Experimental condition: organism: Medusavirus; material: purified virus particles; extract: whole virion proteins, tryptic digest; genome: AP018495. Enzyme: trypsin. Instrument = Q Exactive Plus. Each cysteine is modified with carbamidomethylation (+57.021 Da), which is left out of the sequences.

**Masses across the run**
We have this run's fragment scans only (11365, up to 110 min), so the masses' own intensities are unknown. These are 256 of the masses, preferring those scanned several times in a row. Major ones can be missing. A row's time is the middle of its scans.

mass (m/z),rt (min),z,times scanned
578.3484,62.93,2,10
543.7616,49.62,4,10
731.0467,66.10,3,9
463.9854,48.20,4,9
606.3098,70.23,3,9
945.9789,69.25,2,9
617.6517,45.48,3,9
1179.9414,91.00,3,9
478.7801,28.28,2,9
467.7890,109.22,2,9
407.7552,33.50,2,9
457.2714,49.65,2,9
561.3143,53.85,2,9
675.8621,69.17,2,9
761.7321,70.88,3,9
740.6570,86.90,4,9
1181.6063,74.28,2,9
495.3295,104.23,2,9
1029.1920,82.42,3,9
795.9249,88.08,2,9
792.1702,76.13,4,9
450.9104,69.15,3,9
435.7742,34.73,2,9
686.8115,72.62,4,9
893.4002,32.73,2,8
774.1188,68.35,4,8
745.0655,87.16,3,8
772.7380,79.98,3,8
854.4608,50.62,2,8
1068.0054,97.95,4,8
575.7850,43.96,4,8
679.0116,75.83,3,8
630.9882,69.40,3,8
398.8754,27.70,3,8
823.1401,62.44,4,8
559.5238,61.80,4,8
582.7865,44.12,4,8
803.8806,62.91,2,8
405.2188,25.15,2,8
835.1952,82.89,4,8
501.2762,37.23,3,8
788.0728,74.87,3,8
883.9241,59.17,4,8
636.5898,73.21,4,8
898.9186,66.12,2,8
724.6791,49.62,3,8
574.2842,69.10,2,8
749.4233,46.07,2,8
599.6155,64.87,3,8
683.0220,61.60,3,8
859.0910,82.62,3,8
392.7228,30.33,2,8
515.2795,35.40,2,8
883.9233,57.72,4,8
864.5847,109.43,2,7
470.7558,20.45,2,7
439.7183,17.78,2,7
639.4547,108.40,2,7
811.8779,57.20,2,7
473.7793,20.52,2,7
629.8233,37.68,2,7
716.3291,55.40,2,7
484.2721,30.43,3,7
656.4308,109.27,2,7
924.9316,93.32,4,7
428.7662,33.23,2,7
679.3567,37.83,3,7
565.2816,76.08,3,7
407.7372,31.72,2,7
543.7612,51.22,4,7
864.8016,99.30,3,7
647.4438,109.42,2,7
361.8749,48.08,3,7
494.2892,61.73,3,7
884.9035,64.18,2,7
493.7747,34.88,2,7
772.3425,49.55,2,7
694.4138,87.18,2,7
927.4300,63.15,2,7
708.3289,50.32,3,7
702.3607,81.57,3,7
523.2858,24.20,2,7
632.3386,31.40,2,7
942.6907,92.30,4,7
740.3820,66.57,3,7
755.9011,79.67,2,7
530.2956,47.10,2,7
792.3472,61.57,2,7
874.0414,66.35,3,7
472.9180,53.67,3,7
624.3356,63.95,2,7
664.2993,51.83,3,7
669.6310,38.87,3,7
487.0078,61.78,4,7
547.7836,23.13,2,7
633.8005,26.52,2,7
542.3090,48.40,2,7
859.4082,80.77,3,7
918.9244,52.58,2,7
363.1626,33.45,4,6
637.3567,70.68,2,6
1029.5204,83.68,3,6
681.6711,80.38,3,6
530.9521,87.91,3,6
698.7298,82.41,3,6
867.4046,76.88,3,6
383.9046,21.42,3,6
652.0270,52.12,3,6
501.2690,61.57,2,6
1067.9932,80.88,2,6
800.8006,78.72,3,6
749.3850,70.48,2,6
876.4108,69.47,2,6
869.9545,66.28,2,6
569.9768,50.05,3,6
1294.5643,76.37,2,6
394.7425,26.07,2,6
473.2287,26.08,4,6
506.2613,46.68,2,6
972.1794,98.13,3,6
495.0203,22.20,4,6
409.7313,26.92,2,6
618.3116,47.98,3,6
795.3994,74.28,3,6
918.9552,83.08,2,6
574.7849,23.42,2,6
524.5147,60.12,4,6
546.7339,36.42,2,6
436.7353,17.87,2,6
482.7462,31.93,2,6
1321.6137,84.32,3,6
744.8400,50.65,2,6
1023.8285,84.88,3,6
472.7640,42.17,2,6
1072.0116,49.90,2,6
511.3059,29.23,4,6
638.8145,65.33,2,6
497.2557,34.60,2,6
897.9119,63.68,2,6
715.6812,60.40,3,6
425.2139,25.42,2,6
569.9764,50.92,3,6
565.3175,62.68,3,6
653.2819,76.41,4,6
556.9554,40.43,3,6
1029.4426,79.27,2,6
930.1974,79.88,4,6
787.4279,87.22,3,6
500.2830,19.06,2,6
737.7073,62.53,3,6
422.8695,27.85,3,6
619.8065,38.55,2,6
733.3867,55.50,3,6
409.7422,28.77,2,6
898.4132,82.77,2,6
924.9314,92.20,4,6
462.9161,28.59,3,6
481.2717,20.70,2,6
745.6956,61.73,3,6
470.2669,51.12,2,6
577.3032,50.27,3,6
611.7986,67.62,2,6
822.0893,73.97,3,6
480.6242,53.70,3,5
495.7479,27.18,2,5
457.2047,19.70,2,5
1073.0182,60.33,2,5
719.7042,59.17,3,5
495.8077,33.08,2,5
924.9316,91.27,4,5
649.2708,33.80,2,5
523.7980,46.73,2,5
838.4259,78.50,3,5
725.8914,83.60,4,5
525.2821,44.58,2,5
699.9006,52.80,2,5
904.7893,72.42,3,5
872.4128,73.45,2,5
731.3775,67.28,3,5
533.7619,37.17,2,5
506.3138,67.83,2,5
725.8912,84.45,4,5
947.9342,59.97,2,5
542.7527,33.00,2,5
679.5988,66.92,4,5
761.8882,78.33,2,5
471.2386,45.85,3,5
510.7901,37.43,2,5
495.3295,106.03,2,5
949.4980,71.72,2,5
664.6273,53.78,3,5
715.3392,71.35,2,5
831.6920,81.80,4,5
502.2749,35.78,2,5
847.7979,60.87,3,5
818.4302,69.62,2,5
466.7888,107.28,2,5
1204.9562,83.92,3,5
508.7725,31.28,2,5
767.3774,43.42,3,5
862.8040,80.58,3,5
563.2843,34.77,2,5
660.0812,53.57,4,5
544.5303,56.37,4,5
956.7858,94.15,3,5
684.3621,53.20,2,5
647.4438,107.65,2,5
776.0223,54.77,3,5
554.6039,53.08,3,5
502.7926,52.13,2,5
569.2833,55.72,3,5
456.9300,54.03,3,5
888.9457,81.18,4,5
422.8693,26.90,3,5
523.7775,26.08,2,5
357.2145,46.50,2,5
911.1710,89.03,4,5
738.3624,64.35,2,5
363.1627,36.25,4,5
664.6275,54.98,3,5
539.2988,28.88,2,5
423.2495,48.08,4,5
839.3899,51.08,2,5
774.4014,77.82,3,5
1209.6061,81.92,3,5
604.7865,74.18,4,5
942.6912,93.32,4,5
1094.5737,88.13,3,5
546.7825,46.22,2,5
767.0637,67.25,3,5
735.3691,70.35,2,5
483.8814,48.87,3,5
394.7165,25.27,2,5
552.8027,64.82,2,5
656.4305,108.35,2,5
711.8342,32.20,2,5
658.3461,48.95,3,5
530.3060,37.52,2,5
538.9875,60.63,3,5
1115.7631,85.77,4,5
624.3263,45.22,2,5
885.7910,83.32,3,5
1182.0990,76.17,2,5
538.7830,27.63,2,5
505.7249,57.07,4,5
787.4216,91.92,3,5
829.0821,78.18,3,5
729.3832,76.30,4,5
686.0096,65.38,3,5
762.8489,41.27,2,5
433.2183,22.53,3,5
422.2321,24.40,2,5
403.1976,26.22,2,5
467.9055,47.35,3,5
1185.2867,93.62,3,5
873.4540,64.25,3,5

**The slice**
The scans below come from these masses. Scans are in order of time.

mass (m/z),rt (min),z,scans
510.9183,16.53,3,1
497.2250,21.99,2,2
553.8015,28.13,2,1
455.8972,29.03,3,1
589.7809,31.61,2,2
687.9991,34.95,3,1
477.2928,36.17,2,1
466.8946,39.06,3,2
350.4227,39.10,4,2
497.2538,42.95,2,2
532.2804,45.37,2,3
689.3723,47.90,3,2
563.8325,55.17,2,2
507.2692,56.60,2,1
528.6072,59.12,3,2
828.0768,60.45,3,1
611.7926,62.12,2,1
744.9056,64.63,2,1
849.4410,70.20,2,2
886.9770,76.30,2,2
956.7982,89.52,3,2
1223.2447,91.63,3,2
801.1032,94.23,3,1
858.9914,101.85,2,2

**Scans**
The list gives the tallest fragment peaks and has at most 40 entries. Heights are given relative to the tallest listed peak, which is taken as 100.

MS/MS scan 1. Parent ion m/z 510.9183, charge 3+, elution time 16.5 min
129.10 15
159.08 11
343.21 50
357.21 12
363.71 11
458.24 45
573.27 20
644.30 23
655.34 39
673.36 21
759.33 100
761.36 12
Candidates:
1. KVESQTVDADDAPR - 0.99
Marked peaks:
| m/z | ion |
|---|---|
| 343.21 | y3 |
| 458.24 | y4 |
| 573.27 | y5 |
| 644.30 | y6 |
| 759.33 | y7 |
| 357.21 | b3 |
| 673.36 | b6 |
| 655.34 | b6-H2O |

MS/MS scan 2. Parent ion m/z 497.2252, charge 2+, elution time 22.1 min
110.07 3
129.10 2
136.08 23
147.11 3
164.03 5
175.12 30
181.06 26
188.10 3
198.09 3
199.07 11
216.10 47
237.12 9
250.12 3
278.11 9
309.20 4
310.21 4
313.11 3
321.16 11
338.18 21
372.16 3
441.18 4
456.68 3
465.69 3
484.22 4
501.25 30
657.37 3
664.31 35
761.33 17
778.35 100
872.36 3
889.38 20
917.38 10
Candidates:
1. SQNYYYR - 0.95
Marked peaks:
| m/z | ion |
|---|---|
| 175.12 | y1 |
| 338.18 | y2 |
| 501.25 | y3 |
| 664.31 | y4 |
| 778.35 | y5 |
| 216.10 | b2 |
| 321.16 | y2-NH3 |
| 484.22 | y3-NH3 |
| 761.33 | y5-NH3 |
| 889.38 | y6-NH3 |
| 198.09 | b2-H2O |
| 199.07 | b2-NH3 |
| 313.11 | b3-NH3 |
| 188.10 | a2 |
| 250.12 | NY-CO internal |
| 278.11 | NY internal |
| 441.18 | NYY internal |
| 136.08 | imm. Y |

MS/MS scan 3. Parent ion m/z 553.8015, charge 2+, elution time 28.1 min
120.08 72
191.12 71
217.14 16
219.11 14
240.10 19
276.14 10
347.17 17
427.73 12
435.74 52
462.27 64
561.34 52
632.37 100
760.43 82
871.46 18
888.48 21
Candidates:
1. AFQQAVSTVR - 0.99
Marked peaks:
| m/z | ion |
|---|---|
| 462.27 | y4 |
| 561.34 | y5 |
| 632.37 | y6 |
| 760.43 | y7 |
| 219.11 | b2 |
| 347.17 | b3 |
| 871.46 | y8-NH3 |
| 435.74 | y8-H2O++ |
| 191.12 | a2 |
| 276.14 | FQ internal |
| 120.08 | imm. F |

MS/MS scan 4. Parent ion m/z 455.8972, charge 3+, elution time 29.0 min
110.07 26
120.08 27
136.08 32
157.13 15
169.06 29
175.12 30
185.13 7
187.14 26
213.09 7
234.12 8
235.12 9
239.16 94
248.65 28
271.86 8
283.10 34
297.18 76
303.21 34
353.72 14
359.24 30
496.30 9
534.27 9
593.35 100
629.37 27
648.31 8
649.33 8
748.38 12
Candidates:
1. EGNEETLPHALR - 0.90
Marked peaks:
| m/z | ion |
|---|---|
| 175.12 | y1 |
| 359.24 | y3 |
| 496.30 | y4 |
| 248.65 | y4++ |
| 593.35 | y5 |
| 297.18 | y5++ |
| 353.72 | y6++ |
| 169.06 | b2-H2O |
| 283.10 | b3-H2O |
| 157.13 | AL-CO internal |
| 185.13 | AL internal |
| 235.12 | PH internal |
| 110.07 | imm. H |

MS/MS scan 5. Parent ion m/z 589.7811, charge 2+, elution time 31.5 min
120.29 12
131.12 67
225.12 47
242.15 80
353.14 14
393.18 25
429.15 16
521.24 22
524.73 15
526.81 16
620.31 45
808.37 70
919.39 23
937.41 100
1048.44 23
Candidates:
1. IQEGMVQMDK - 0.99
Marked peaks:
| m/z | ion |
|---|---|
| 393.18 | y3 |
| 521.24 | y4 |
| 620.31 | y5 |
| 808.37 | y7 |
| 937.41 | y8 |
| 242.15 | b2 |
| 1048.44 | y9-NH3 |
| 225.12 | b2-NH3 |

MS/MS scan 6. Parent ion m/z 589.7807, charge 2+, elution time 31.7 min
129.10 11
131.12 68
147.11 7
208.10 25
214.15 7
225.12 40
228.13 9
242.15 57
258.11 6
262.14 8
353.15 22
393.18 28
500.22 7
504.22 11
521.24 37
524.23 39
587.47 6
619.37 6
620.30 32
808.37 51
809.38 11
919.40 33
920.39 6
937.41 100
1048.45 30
Same precursor as scan 5 and at about the same time. Recurring here: that scan's b2, y3, y4, y5, y7 and y8.
Candidates:
1. IQEGMVQMDK - 0.99
Marked peaks:
| m/z | ion |
|---|---|
| 147.11 | y1 |
| 262.14 | y2 |
| 393.18 | y3 |
| 521.24 | y4 |
| 620.30 | y5 |
| 808.37 | y7 |
| 937.41 | y8 |
| 242.15 | b2 |
| 129.10 | y1-H2O |
| 504.22 | y4-NH3 |
| 919.40 | y8-H2O |
| 920.39 | y8-NH3 |
| 1048.45 | y9-NH3 |
| 524.23 | y9-H2O++ |
| 225.12 | b2-NH3 |
| 214.15 | a2 |
| 228.13 | VQ internal |
| 258.11 | QE internal |

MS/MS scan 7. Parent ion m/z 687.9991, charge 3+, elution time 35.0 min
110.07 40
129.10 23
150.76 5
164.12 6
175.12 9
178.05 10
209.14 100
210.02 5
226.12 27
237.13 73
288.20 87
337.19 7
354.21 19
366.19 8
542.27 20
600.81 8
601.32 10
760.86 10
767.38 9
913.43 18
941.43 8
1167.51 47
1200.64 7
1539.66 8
Candidates:
1. HVFGTPQKPENCYTDIR - 0.90
Marked peaks:
| m/z | ion |
|---|---|
| 175.12 | y1 |
| 288.20 | y2 |
| 1167.51 | y9 |
| 760.86 | y12++ |
| 913.43 | y15++ |
| 237.13 | b2 |
| 542.27 | b5 |
| 767.38 | b7 |
| 366.19 | b3-H2O |
| 209.14 | a2 |
| 226.12 | PQ internal |
| 354.21 | PQK internal |
| 110.07 | imm. H |

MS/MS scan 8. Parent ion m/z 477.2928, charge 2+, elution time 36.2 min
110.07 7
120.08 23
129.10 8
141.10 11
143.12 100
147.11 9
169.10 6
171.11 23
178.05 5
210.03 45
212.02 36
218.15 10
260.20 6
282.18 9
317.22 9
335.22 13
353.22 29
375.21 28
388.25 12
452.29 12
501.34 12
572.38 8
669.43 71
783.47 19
Candidates:
1. GLNPALAVAK - 0.99
Marked peaks:
| m/z | ion |
|---|---|
| 147.11 | y1 |
| 218.15 | y2 |
| 317.22 | y3 |
| 388.25 | y4 |
| 501.34 | y5 |
| 572.38 | y6 |
| 669.43 | y7 |
| 335.22 | y7++ |
| 783.47 | y8 |
| 171.11 | b2 |
| 129.10 | y1-H2O |
| 143.12 | a2 |
| 141.10 | PA-CO internal |
| 169.10 | PA internal |
| 282.18 | PAL internal |
| 353.22 | PALA internal |
| 452.29 | PALAV internal |

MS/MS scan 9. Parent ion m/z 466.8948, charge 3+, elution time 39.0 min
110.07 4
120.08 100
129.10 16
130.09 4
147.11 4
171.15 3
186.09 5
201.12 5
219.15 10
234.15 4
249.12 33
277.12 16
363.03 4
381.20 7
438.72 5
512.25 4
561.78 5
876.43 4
Candidates:
1. FEVFDHDKFSK - 0.99
Marked peaks:
| m/z | ion |
|---|---|
| 147.11 | y1 |
| 234.15 | y2 |
| 381.20 | y6++ |
| 876.43 | y7 |
| 438.72 | y7++ |
| 512.25 | y8++ |
| 561.78 | y9++ |
| 277.12 | b2 |
| 129.10 | y1-H2O |
| 130.09 | y1-NH3 |
| 249.12 | a2 |
| 110.07 | imm. H |
| 120.08 | imm. F |

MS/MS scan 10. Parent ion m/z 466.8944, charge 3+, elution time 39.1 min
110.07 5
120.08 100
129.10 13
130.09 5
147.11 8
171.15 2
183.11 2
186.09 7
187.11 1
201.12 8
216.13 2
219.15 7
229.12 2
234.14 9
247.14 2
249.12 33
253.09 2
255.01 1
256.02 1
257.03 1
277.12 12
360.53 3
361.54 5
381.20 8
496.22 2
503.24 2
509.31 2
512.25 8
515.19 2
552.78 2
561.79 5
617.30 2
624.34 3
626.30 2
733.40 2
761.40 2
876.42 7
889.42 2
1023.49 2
The same precursor as scan 9 and at about the same time. Shared peaks include scan 9's b2, y1, y2, y6++, y7, y8++ and y9++.
Candidates:
1. FEVFDHDKFSK - 0.99
Marked peaks:
| m/z | ion |
|---|---|
| 147.11 | y1 |
| 234.14 | y2 |
| 509.31 | y4 |
| 624.34 | y5 |
| 761.40 | y6 |
| 381.20 | y6++ |
| 876.42 | y7 |
| 1023.49 | y8 |
| 512.25 | y8++ |
| 561.79 | y9++ |
| 626.30 | y10++ |
| 277.12 | b2 |
| 129.10 | y1-H2O |
| 130.09 | y1-NH3 |
| 216.13 | y2-H2O |
| 503.24 | y8-H2O++ |
| 552.78 | y9-H2O++ |
| 617.30 | y10-H2O++ |
| 249.12 | a2 |
| 201.12 | EV-CO internal |
| 219.15 | VF-CO internal |
| 229.12 | EV internal |
| 247.14 | VF internal |
| 253.09 | DH internal |
| 110.07 | imm. H |
| 120.08 | imm. F |

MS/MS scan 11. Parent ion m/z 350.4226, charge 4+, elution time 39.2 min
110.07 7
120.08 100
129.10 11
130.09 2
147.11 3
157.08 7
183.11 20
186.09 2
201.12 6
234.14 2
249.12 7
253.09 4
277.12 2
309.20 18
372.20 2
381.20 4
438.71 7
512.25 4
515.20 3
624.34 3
The same neutral mass as scan 10, in a different charge state and at about the same time. The peaks in common include that scan's b2, y1, y2, y5, y6++ and y8++.
Candidates:
1. FEVFDHDKFSK - 0.99
Marked peaks:
| m/z | ion |
|---|---|
| 147.11 | y1 |
| 234.14 | y2 |
| 624.34 | y5 |
| 381.20 | y6++ |
| 438.71 | y7++ |
| 512.25 | y8++ |
| 277.12 | b2 |
| 129.10 | y1-H2O |
| 130.09 | y1-NH3 |
| 372.20 | y6-H2O++ |
| 249.12 | a2 |
| 253.09 | DH internal |
| 110.07 | imm. H |
| 120.08 | imm. F |

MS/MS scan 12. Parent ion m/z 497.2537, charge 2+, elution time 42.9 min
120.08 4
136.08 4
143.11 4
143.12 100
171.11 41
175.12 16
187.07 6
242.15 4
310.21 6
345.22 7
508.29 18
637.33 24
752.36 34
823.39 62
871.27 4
Candidates:
1. GLADEYGIR - 0.99
Marked peaks:
| m/z | ion |
|---|---|
| 175.12 | y1 |
| 345.22 | y3 |
| 508.29 | y4 |
| 637.33 | y5 |
| 752.36 | y6 |
| 823.39 | y7 |
| 171.11 | b2 |
| 242.15 | b3 |
| 143.12 | a2 |
| 187.07 | AD internal |
| 136.08 | imm. Y |

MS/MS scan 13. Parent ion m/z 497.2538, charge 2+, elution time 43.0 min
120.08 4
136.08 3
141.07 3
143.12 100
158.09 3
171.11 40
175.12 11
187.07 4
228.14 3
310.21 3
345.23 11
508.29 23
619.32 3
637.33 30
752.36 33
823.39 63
Same precursor as scan 12 and at about the same time. The peaks in common include scan 12's b2, y1, y3, y4, y5, y6 and y7.
Candidates:
1. GLADEYGIR - 0.99
Marked peaks:
| m/z | ion |
|---|---|
| 175.12 | y1 |
| 345.23 | y3 |
| 508.29 | y4 |
| 637.33 | y5 |
| 752.36 | y6 |
| 823.39 | y7 |
| 171.11 | b2 |
| 158.09 | y1-NH3 |
| 619.32 | y5-H2O |
| 143.12 | a2 |
| 187.07 | AD internal |
| 136.08 | imm. Y |

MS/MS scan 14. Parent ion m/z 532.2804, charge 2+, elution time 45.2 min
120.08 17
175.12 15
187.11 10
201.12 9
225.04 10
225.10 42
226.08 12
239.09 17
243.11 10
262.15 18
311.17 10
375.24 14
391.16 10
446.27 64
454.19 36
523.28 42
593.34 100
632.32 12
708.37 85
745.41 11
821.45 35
Candidates:
1. QNIDFAISR - 0.99
Marked peaks:
| m/z | ion |
|---|---|
| 175.12 | y1 |
| 262.15 | y2 |
| 375.24 | y3 |
| 446.27 | y4 |
| 593.34 | y5 |
| 708.37 | y6 |
| 821.45 | y7 |
| 243.11 | b2 |
| 225.10 | b2-H2O |
| 226.08 | b2-NH3 |
| 454.19 | b4-NH3 |
| 523.28 | precursor-H2O++ |
| 201.12 | IS internal |
| 120.08 | imm. F |

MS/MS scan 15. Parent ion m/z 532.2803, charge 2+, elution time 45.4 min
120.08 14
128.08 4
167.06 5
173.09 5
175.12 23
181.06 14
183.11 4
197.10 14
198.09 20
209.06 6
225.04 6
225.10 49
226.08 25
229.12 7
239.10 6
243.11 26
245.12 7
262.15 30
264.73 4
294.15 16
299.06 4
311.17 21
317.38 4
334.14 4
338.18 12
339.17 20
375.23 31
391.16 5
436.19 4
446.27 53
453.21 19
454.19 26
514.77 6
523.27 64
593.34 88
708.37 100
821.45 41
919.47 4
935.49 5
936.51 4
The same precursor as scan 14 and at about the same time. The peaks in common include that scan's b2, y1, y2, y3, y4, y5, y6 and y7.
Candidates:
1. QNIDFAISR - 0.99
Marked peaks:
| m/z | ion |
|---|---|
| 175.12 | y1 |
| 262.15 | y2 |
| 375.23 | y3 |
| 446.27 | y4 |
| 593.34 | y5 |
| 708.37 | y6 |
| 821.45 | y7 |
| 935.49 | y8 |
| 243.11 | b2 |
| 245.12 | y2-NH3 |
| 225.10 | b2-H2O |
| 226.08 | b2-NH3 |
| 338.18 | b3-H2O |
| 339.17 | b3-NH3 |
| 453.21 | b4-H2O |
| 454.19 | b4-NH3 |
| 523.27 | precursor-H2O++ |
| 229.12 | ID internal |
| 334.14 | DFA internal |
| 120.08 | imm. F |

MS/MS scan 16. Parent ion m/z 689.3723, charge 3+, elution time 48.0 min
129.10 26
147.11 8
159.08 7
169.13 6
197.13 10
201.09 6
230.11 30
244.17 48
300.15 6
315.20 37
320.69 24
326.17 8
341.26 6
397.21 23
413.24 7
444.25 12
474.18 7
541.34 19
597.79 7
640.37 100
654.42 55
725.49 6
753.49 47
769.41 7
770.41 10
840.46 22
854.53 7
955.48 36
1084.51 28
Candidates:
1. KLVEAIVTQEDAEPVEAPK - 0.99
Marked peaks:
| m/z | ion |
|---|---|
| 147.11 | y1 |
| 244.17 | y2 |
| 315.20 | y3 |
| 444.25 | y4 |
| 640.37 | y6 |
| 320.69 | y6++ |
| 769.41 | y7 |
| 955.48 | y9 |
| 1084.51 | y10 |
| 341.26 | b3 |
| 541.34 | b5 |
| 654.42 | b6 |
| 753.49 | b7 |
| 854.53 | b8 |
| 129.10 | y1-H2O |
| 597.79 | y11-H2O++ |
| 725.49 | a7 |
| 169.13 | PV-CO internal |
| 197.13 | PV internal |
| 201.09 | EA internal |
| 230.11 | TQ internal |
| 300.15 | VEA internal |
| 326.17 | EPV internal |
| 397.21 | AEPV internal |
| 413.24 | LVEA internal |
| 474.18 | TQED internal |

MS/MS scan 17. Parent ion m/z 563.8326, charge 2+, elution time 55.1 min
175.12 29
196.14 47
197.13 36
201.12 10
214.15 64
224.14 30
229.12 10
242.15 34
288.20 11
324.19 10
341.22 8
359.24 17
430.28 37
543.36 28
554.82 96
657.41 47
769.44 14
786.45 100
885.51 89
Candidates:
1. QLVENLAALR - 0.99
Marked peaks:
| m/z | ion |
|---|---|
| 175.12 | y1 |
| 288.20 | y2 |
| 359.24 | y3 |
| 430.28 | y4 |
| 543.36 | y5 |
| 657.41 | y6 |
| 786.45 | y7 |
| 885.51 | y8 |
| 242.15 | b2 |
| 341.22 | b3 |
| 224.14 | b2-H2O |
| 324.19 | b3-NH3 |
| 214.15 | a2 |
| 554.82 | precursor-H2O++ |
| 201.12 | VE-CO internal |
| 229.12 | VE internal |

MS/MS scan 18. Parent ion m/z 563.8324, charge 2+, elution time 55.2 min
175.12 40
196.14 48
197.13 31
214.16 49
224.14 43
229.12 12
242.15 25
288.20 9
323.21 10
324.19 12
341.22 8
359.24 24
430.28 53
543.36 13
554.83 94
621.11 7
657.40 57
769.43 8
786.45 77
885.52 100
Same precursor as scan 17 and at about the same time. Shared peaks include scan 17's y1, y2, y3, y4, y5, y6, y7 and y8.
Candidates:
1. QLVENLAALR - 0.99
Marked peaks:
| m/z | ion |
|---|---|
| 175.12 | y1 |
| 288.20 | y2 |
| 359.24 | y3 |
| 430.28 | y4 |
| 543.36 | y5 |
| 657.40 | y6 |
| 786.45 | y7 |
| 885.52 | y8 |
| 242.15 | b2 |
| 341.22 | b3 |
| 224.14 | b2-H2O |
| 323.21 | b3-H2O |
| 324.19 | b3-NH3 |
| 214.16 | a2 |
| 554.83 | precursor-H2O++ |
| 229.12 | VE internal |

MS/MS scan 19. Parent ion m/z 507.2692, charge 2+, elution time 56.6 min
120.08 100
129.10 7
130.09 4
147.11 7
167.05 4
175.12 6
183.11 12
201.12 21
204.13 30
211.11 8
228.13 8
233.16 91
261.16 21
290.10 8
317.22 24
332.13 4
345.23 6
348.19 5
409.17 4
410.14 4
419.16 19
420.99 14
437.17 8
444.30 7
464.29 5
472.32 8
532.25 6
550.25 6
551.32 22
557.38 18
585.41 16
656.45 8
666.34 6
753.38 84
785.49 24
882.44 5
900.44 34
Candidates:
1. IFSDSFLGK - 0.99
Marked peaks:
| m/z | ion |
|---|---|
| 147.11 | y1 |
| 204.13 | y2 |
| 317.22 | y3 |
| 464.29 | y4 |
| 551.32 | y5 |
| 666.34 | y6 |
| 753.38 | y7 |
| 900.44 | y8 |
| 261.16 | b2 |
| 348.19 | b3 |
| 550.25 | b5 |
| 129.10 | y1-H2O |
| 130.09 | y1-NH3 |
| 882.44 | y8-H2O |
| 233.16 | a2 |
| 290.10 | SDS internal |
| 437.17 | FSDS internal |
| 120.08 | imm. F |

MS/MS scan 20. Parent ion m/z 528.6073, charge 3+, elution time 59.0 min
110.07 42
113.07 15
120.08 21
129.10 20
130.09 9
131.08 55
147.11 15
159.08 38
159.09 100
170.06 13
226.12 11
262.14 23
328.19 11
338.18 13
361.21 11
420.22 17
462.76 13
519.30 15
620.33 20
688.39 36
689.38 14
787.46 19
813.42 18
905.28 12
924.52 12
Candidates:
1. GTWDSIHVVEVVDK - 0.99
Marked peaks:
| m/z | ion |
|---|---|
| 147.11 | y1 |
| 262.14 | y2 |
| 361.21 | y3 |
| 688.39 | y6 |
| 787.46 | y7 |
| 924.52 | y8 |
| 462.76 | y8++ |
| 519.30 | y9++ |
| 620.33 | y11++ |
| 159.08 | b2 |
| 129.10 | y1-H2O |
| 130.09 | y1-NH3 |
| 131.08 | a2 |
| 328.19 | VVE internal |
| 338.18 | SIH internal |
| 110.07 | imm. H |
| 159.09 | imm. W |

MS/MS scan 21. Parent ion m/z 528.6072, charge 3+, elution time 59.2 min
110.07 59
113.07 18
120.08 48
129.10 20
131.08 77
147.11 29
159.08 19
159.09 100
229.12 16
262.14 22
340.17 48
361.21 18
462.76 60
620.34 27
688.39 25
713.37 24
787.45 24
The same precursor as scan 20 and at about the same time. The peaks in common include that scan's b2, y1, y2, y3, y6, y7, y8++ and y11++.
Candidates:
1. GTWDSIHVVEVVDK - 0.99
Marked peaks:
| m/z | ion |
|---|---|
| 147.11 | y1 |
| 262.14 | y2 |
| 361.21 | y3 |
| 688.39 | y6 |
| 787.45 | y7 |
| 462.76 | y8++ |
| 620.34 | y11++ |
| 713.37 | y12++ |
| 159.08 | b2 |
| 129.10 | y1-H2O |
| 131.08 | a2 |
| 229.12 | VE internal |
| 110.07 | imm. H |
| 159.09 | imm. W |

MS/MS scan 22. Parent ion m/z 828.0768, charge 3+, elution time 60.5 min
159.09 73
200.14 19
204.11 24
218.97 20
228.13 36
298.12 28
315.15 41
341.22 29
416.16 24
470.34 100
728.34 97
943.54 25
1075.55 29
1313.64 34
Candidates:
1. WQQNYSLTSSDEVTEKDPLLK at M+1 - 0.60
Marked peaks:
| m/z | ion |
|---|---|
| 470.34 | y4 |
| 943.54 | y8 |
| 315.15 | b2 |
| 1075.55 | y19-NH3++ |
| 298.12 | b2-NH3 |
| 159.09 | imm. W |

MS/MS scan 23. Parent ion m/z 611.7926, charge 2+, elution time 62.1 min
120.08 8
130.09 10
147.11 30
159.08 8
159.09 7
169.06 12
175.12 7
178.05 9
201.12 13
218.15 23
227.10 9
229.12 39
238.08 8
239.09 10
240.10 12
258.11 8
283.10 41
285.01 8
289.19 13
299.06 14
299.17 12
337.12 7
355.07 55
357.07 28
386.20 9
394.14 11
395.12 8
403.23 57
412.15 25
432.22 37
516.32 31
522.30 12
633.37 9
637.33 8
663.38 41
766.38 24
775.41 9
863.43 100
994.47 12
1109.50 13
Candidates:
1. IDMPEDSFLR - 0.99
Marked peaks:
| m/z | ion |
|---|---|
| 175.12 | y1 |
| 522.30 | y4 |
| 637.33 | y5 |
| 766.38 | y6 |
| 863.43 | y7 |
| 432.22 | y7++ |
| 994.47 | y8 |
| 1109.50 | y9 |
| 229.12 | b2 |
| 201.12 | a2 |
| 120.08 | imm. F |

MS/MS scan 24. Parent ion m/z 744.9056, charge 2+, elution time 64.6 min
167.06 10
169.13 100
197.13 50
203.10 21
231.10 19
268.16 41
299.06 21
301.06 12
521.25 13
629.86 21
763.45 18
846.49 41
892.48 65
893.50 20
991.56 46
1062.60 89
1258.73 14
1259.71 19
Candidates:
1. TEPVAVEQALLYR - 0.90
Marked peaks:
| m/z | ion |
|---|---|
| 763.45 | y6 |
| 892.48 | y7 |
| 991.56 | y8 |
| 1062.60 | y9 |
| 1258.73 | y11 |
| 629.86 | y11++ |
| 231.10 | b2 |
| 203.10 | a2 |
| 169.13 | PV-CO internal |
| 197.13 | PV internal |
| 268.16 | PVA internal |

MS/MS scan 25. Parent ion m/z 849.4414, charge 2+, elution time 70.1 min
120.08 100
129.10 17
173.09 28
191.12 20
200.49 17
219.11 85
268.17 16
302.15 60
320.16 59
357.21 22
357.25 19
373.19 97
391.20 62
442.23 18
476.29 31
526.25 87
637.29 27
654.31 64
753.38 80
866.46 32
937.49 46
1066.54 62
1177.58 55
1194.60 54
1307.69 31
Candidates:
1. FATALQEALVQSYEK - 0.99
Marked peaks:
| m/z | ion |
|---|---|
| 526.25 | y4 |
| 654.31 | y5 |
| 753.38 | y6 |
| 866.46 | y7 |
| 937.49 | y8 |
| 1066.54 | y9 |
| 1194.60 | y10 |
| 1307.69 | y11 |
| 219.11 | b2 |
| 320.16 | b3 |
| 391.20 | b4 |
| 129.10 | y1-H2O |
| 637.29 | y5-NH3 |
| 1177.58 | y10-NH3 |
| 302.15 | b3-H2O |
| 373.19 | b4-H2O |
| 191.12 | a2 |
| 173.09 | AT internal |
| 357.21 | ATAL internal |
| 120.08 | imm. F |

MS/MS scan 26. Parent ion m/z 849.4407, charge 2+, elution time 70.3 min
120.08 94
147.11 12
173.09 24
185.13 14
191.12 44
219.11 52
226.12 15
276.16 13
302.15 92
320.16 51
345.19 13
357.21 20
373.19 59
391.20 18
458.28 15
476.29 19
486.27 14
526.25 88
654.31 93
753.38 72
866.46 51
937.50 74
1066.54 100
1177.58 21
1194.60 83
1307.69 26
The same precursor as scan 25 and at about the same time. Shared peaks include scan 25's y4, y5, y6, y7, y8, y9, y10 and y11.
Candidates:
1. FATALQEALVQSYEK - 0.99
Marked peaks:
| m/z | ion |
|---|---|
| 147.11 | y1 |
| 276.16 | y2 |
| 526.25 | y4 |
| 654.31 | y5 |
| 753.38 | y6 |
| 866.46 | y7 |
| 937.50 | y8 |
| 1066.54 | y9 |
| 1194.60 | y10 |
| 1307.69 | y11 |
| 219.11 | b2 |
| 320.16 | b3 |
| 391.20 | b4 |
| 1177.58 | y10-NH3 |
| 302.15 | b3-H2O |
| 373.19 | b4-H2O |
| 486.27 | b5-H2O |
| 191.12 | a2 |
| 173.09 | AT internal |
| 185.13 | AL internal |
| 357.21 | ATAL internal |
| 120.08 | imm. F |

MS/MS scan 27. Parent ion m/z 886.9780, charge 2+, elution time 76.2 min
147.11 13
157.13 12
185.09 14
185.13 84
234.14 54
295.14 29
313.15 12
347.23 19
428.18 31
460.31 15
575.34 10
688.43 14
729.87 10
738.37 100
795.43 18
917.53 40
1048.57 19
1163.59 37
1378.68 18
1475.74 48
Candidates:
1. LALPSQDMTQLDLLSK - 0.99
Marked peaks:
| m/z | ion |
|---|---|
| 147.11 | y1 |
| 234.14 | y2 |
| 347.23 | y3 |
| 460.31 | y4 |
| 575.34 | y5 |
| 688.43 | y6 |
| 917.53 | y8 |
| 1048.57 | y9 |
| 1163.59 | y10 |
| 1378.68 | y12 |
| 1475.74 | y13 |
| 738.37 | y13++ |
| 185.13 | b2 |
| 729.87 | y13-NH3++ |
| 157.13 | a2 |
| 185.09 | PS internal |
| 295.14 | PSQ-H2O internal |
| 313.15 | PSQ internal |
| 428.18 | PSQD internal |

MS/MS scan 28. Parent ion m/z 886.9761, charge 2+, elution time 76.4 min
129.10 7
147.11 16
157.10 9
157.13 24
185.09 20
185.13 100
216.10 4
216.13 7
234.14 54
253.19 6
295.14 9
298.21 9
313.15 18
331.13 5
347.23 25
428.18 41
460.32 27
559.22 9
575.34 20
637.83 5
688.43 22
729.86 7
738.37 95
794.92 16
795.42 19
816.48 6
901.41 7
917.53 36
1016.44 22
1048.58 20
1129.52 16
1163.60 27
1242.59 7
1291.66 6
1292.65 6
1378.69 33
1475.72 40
The same precursor as scan 27 and at about the same time. Recurring here: that scan's y5, y6, y8, y9, y10, y12, y13 and y13++.
Candidates:
1. LALPSQDMTQLDLLSK - 0.99
Marked peaks:
| m/z | ion |
|---|---|
| 147.11 | y1 |
| 234.14 | y2 |
| 347.23 | y3 |
| 460.32 | y4 |
| 575.34 | y5 |
| 688.43 | y6 |
| 816.48 | y7 |
| 917.53 | y8 |
| 1048.58 | y9 |
| 1163.60 | y10 |
| 1291.66 | y11 |
| 1378.69 | y12 |
| 1475.72 | y13 |
| 738.37 | y13++ |
| 794.92 | y14++ |
| 185.13 | b2 |
| 298.21 | b3 |
| 129.10 | y1-H2O |
| 216.13 | y2-H2O |
| 729.86 | y13-NH3++ |
| 157.13 | a2 |
| 157.10 | PS-CO internal |
| 185.09 | PS internal |
| 216.10 | SQ internal |
| 295.14 | PSQ-H2O internal |
| 313.15 | PSQ internal |
| 331.13 | SQD internal |
| 428.18 | PSQD internal |
| 559.22 | PSQDM internal |
| 795.42 | y14++ 13C |

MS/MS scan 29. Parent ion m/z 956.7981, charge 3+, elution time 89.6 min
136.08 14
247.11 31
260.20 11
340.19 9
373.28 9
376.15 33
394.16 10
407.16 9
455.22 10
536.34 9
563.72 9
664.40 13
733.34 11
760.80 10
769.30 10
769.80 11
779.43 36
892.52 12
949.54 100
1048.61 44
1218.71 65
Candidates:
1. YTEPIEDCPCGNTIGLVGIDQYLLK - 0.90
Marked peaks:
| m/z | ion |
|---|---|
| 260.20 | y2 |
| 373.28 | y3 |
| 536.34 | y4 |
| 664.40 | y5 |
| 779.43 | y6 |
| 892.52 | y7 |
| 949.54 | y8 |
| 1048.61 | y9 |
| 1218.71 | y11 |
| 394.16 | b3 |
| 733.34 | b6 |
| 247.11 | b2-H2O |
| 376.15 | b3-H2O |
| 340.19 | EPI internal |
| 407.16 | DQY internal |
| 455.22 | PIED internal |
| 136.08 | imm. Y |

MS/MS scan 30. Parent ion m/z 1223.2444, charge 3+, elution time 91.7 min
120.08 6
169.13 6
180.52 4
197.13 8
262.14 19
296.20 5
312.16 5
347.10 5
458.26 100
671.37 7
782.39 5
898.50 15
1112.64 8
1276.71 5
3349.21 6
Candidates:
1. VGDYGTSPDIYYSFPVVCADGEYTIVQNVPVDK - 0.60
Marked peaks:
| m/z | ion |
|---|---|
| 262.14 | y2 |
| 458.26 | y4 |
| 671.37 | y6 |
| 898.50 | y8 |
| 1112.64 | y10 |
| 169.13 | PV-CO internal |
| 197.13 | PV internal |
| 296.20 | PVV internal |
| 312.16 | PVD internal |
| 347.10 | CAD internal |
| 120.08 | imm. F |

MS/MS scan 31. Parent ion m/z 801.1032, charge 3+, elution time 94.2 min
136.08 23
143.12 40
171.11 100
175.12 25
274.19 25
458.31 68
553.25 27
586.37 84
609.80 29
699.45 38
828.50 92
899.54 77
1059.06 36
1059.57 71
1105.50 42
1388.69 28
Candidates:
1. AVLPFRPEEYADLAELQALVR at M+1 - 0.99
Marked peaks:
| m/z | ion |
|---|---|
| 175.12 | y1 |
| 274.19 | y2 |
| 458.31 | y4 |
| 586.37 | y5 |
| 699.45 | y6 |
| 828.50 | y7 |
| 899.54 | y8 |
| 1059.06 | y18++ |
| 171.11 | b2 |
| 1388.69 | b12 |
| 143.12 | a2 |
| 136.08 | imm. Y |
| 1059.57 | y18++ 13C |

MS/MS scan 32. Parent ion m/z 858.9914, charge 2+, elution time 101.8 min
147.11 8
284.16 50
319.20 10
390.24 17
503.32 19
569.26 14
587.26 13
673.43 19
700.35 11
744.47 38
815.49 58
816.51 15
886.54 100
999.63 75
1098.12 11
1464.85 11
Candidates:
1. STLTDSLIAAAGIIATAK - 0.99
Marked peaks:
| m/z | ion |
|---|---|
| 147.11 | y1 |
| 319.20 | y3 |
| 390.24 | y4 |
| 503.32 | y5 |
| 673.43 | y7 |
| 744.47 | y8 |
| 815.49 | y9 |
| 886.54 | y10 |
| 999.63 | y11 |
| 284.16 | b3-H2O |
| 587.26 | b6-H2O |
| 700.35 | b7-H2O |

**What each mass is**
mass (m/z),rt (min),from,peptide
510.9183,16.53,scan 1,KVESQTVDADDAPR
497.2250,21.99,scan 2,SQNYYYR
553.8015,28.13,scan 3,AFQQAVSTVR
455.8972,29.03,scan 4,EGNEETLPHALR
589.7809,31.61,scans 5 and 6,IQEGMVQMDK
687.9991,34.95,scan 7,HVFGTPQKPENCYTDIR
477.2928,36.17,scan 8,GLNPALAVAK
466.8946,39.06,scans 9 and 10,FEVFDHDKFSK
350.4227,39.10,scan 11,FEVFDHDKFSK
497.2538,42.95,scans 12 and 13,GLADEYGIR
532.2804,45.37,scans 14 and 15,QNIDFAISR
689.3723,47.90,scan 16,KLVEAIVTQEDAEPVEAPK
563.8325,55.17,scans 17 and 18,QLVENLAALR
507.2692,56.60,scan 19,IFSDSFLGK
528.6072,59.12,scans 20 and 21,GTWDSIHVVEVVDK
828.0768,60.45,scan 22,WQQNYSLTSSDEVTEKDPLLK at M+1 (uncertain)
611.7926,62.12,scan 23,IDMPEDSFLR
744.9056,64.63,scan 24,TEPVAVEQALLYR
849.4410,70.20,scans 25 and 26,FATALQEALVQSYEK
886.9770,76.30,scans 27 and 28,LALPSQDMTQLDLLSK
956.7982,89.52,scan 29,YTEPIEDCPCGNTIGLVGIDQYLLK
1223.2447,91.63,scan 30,VGDYGTSPDIYYSFPVVCADGEYTIVQNVPVDK (uncertain)
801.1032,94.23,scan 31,AVLPFRPEEYADLAELQALVR at M+1
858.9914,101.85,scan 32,STLTDSLIAAAGIIATAK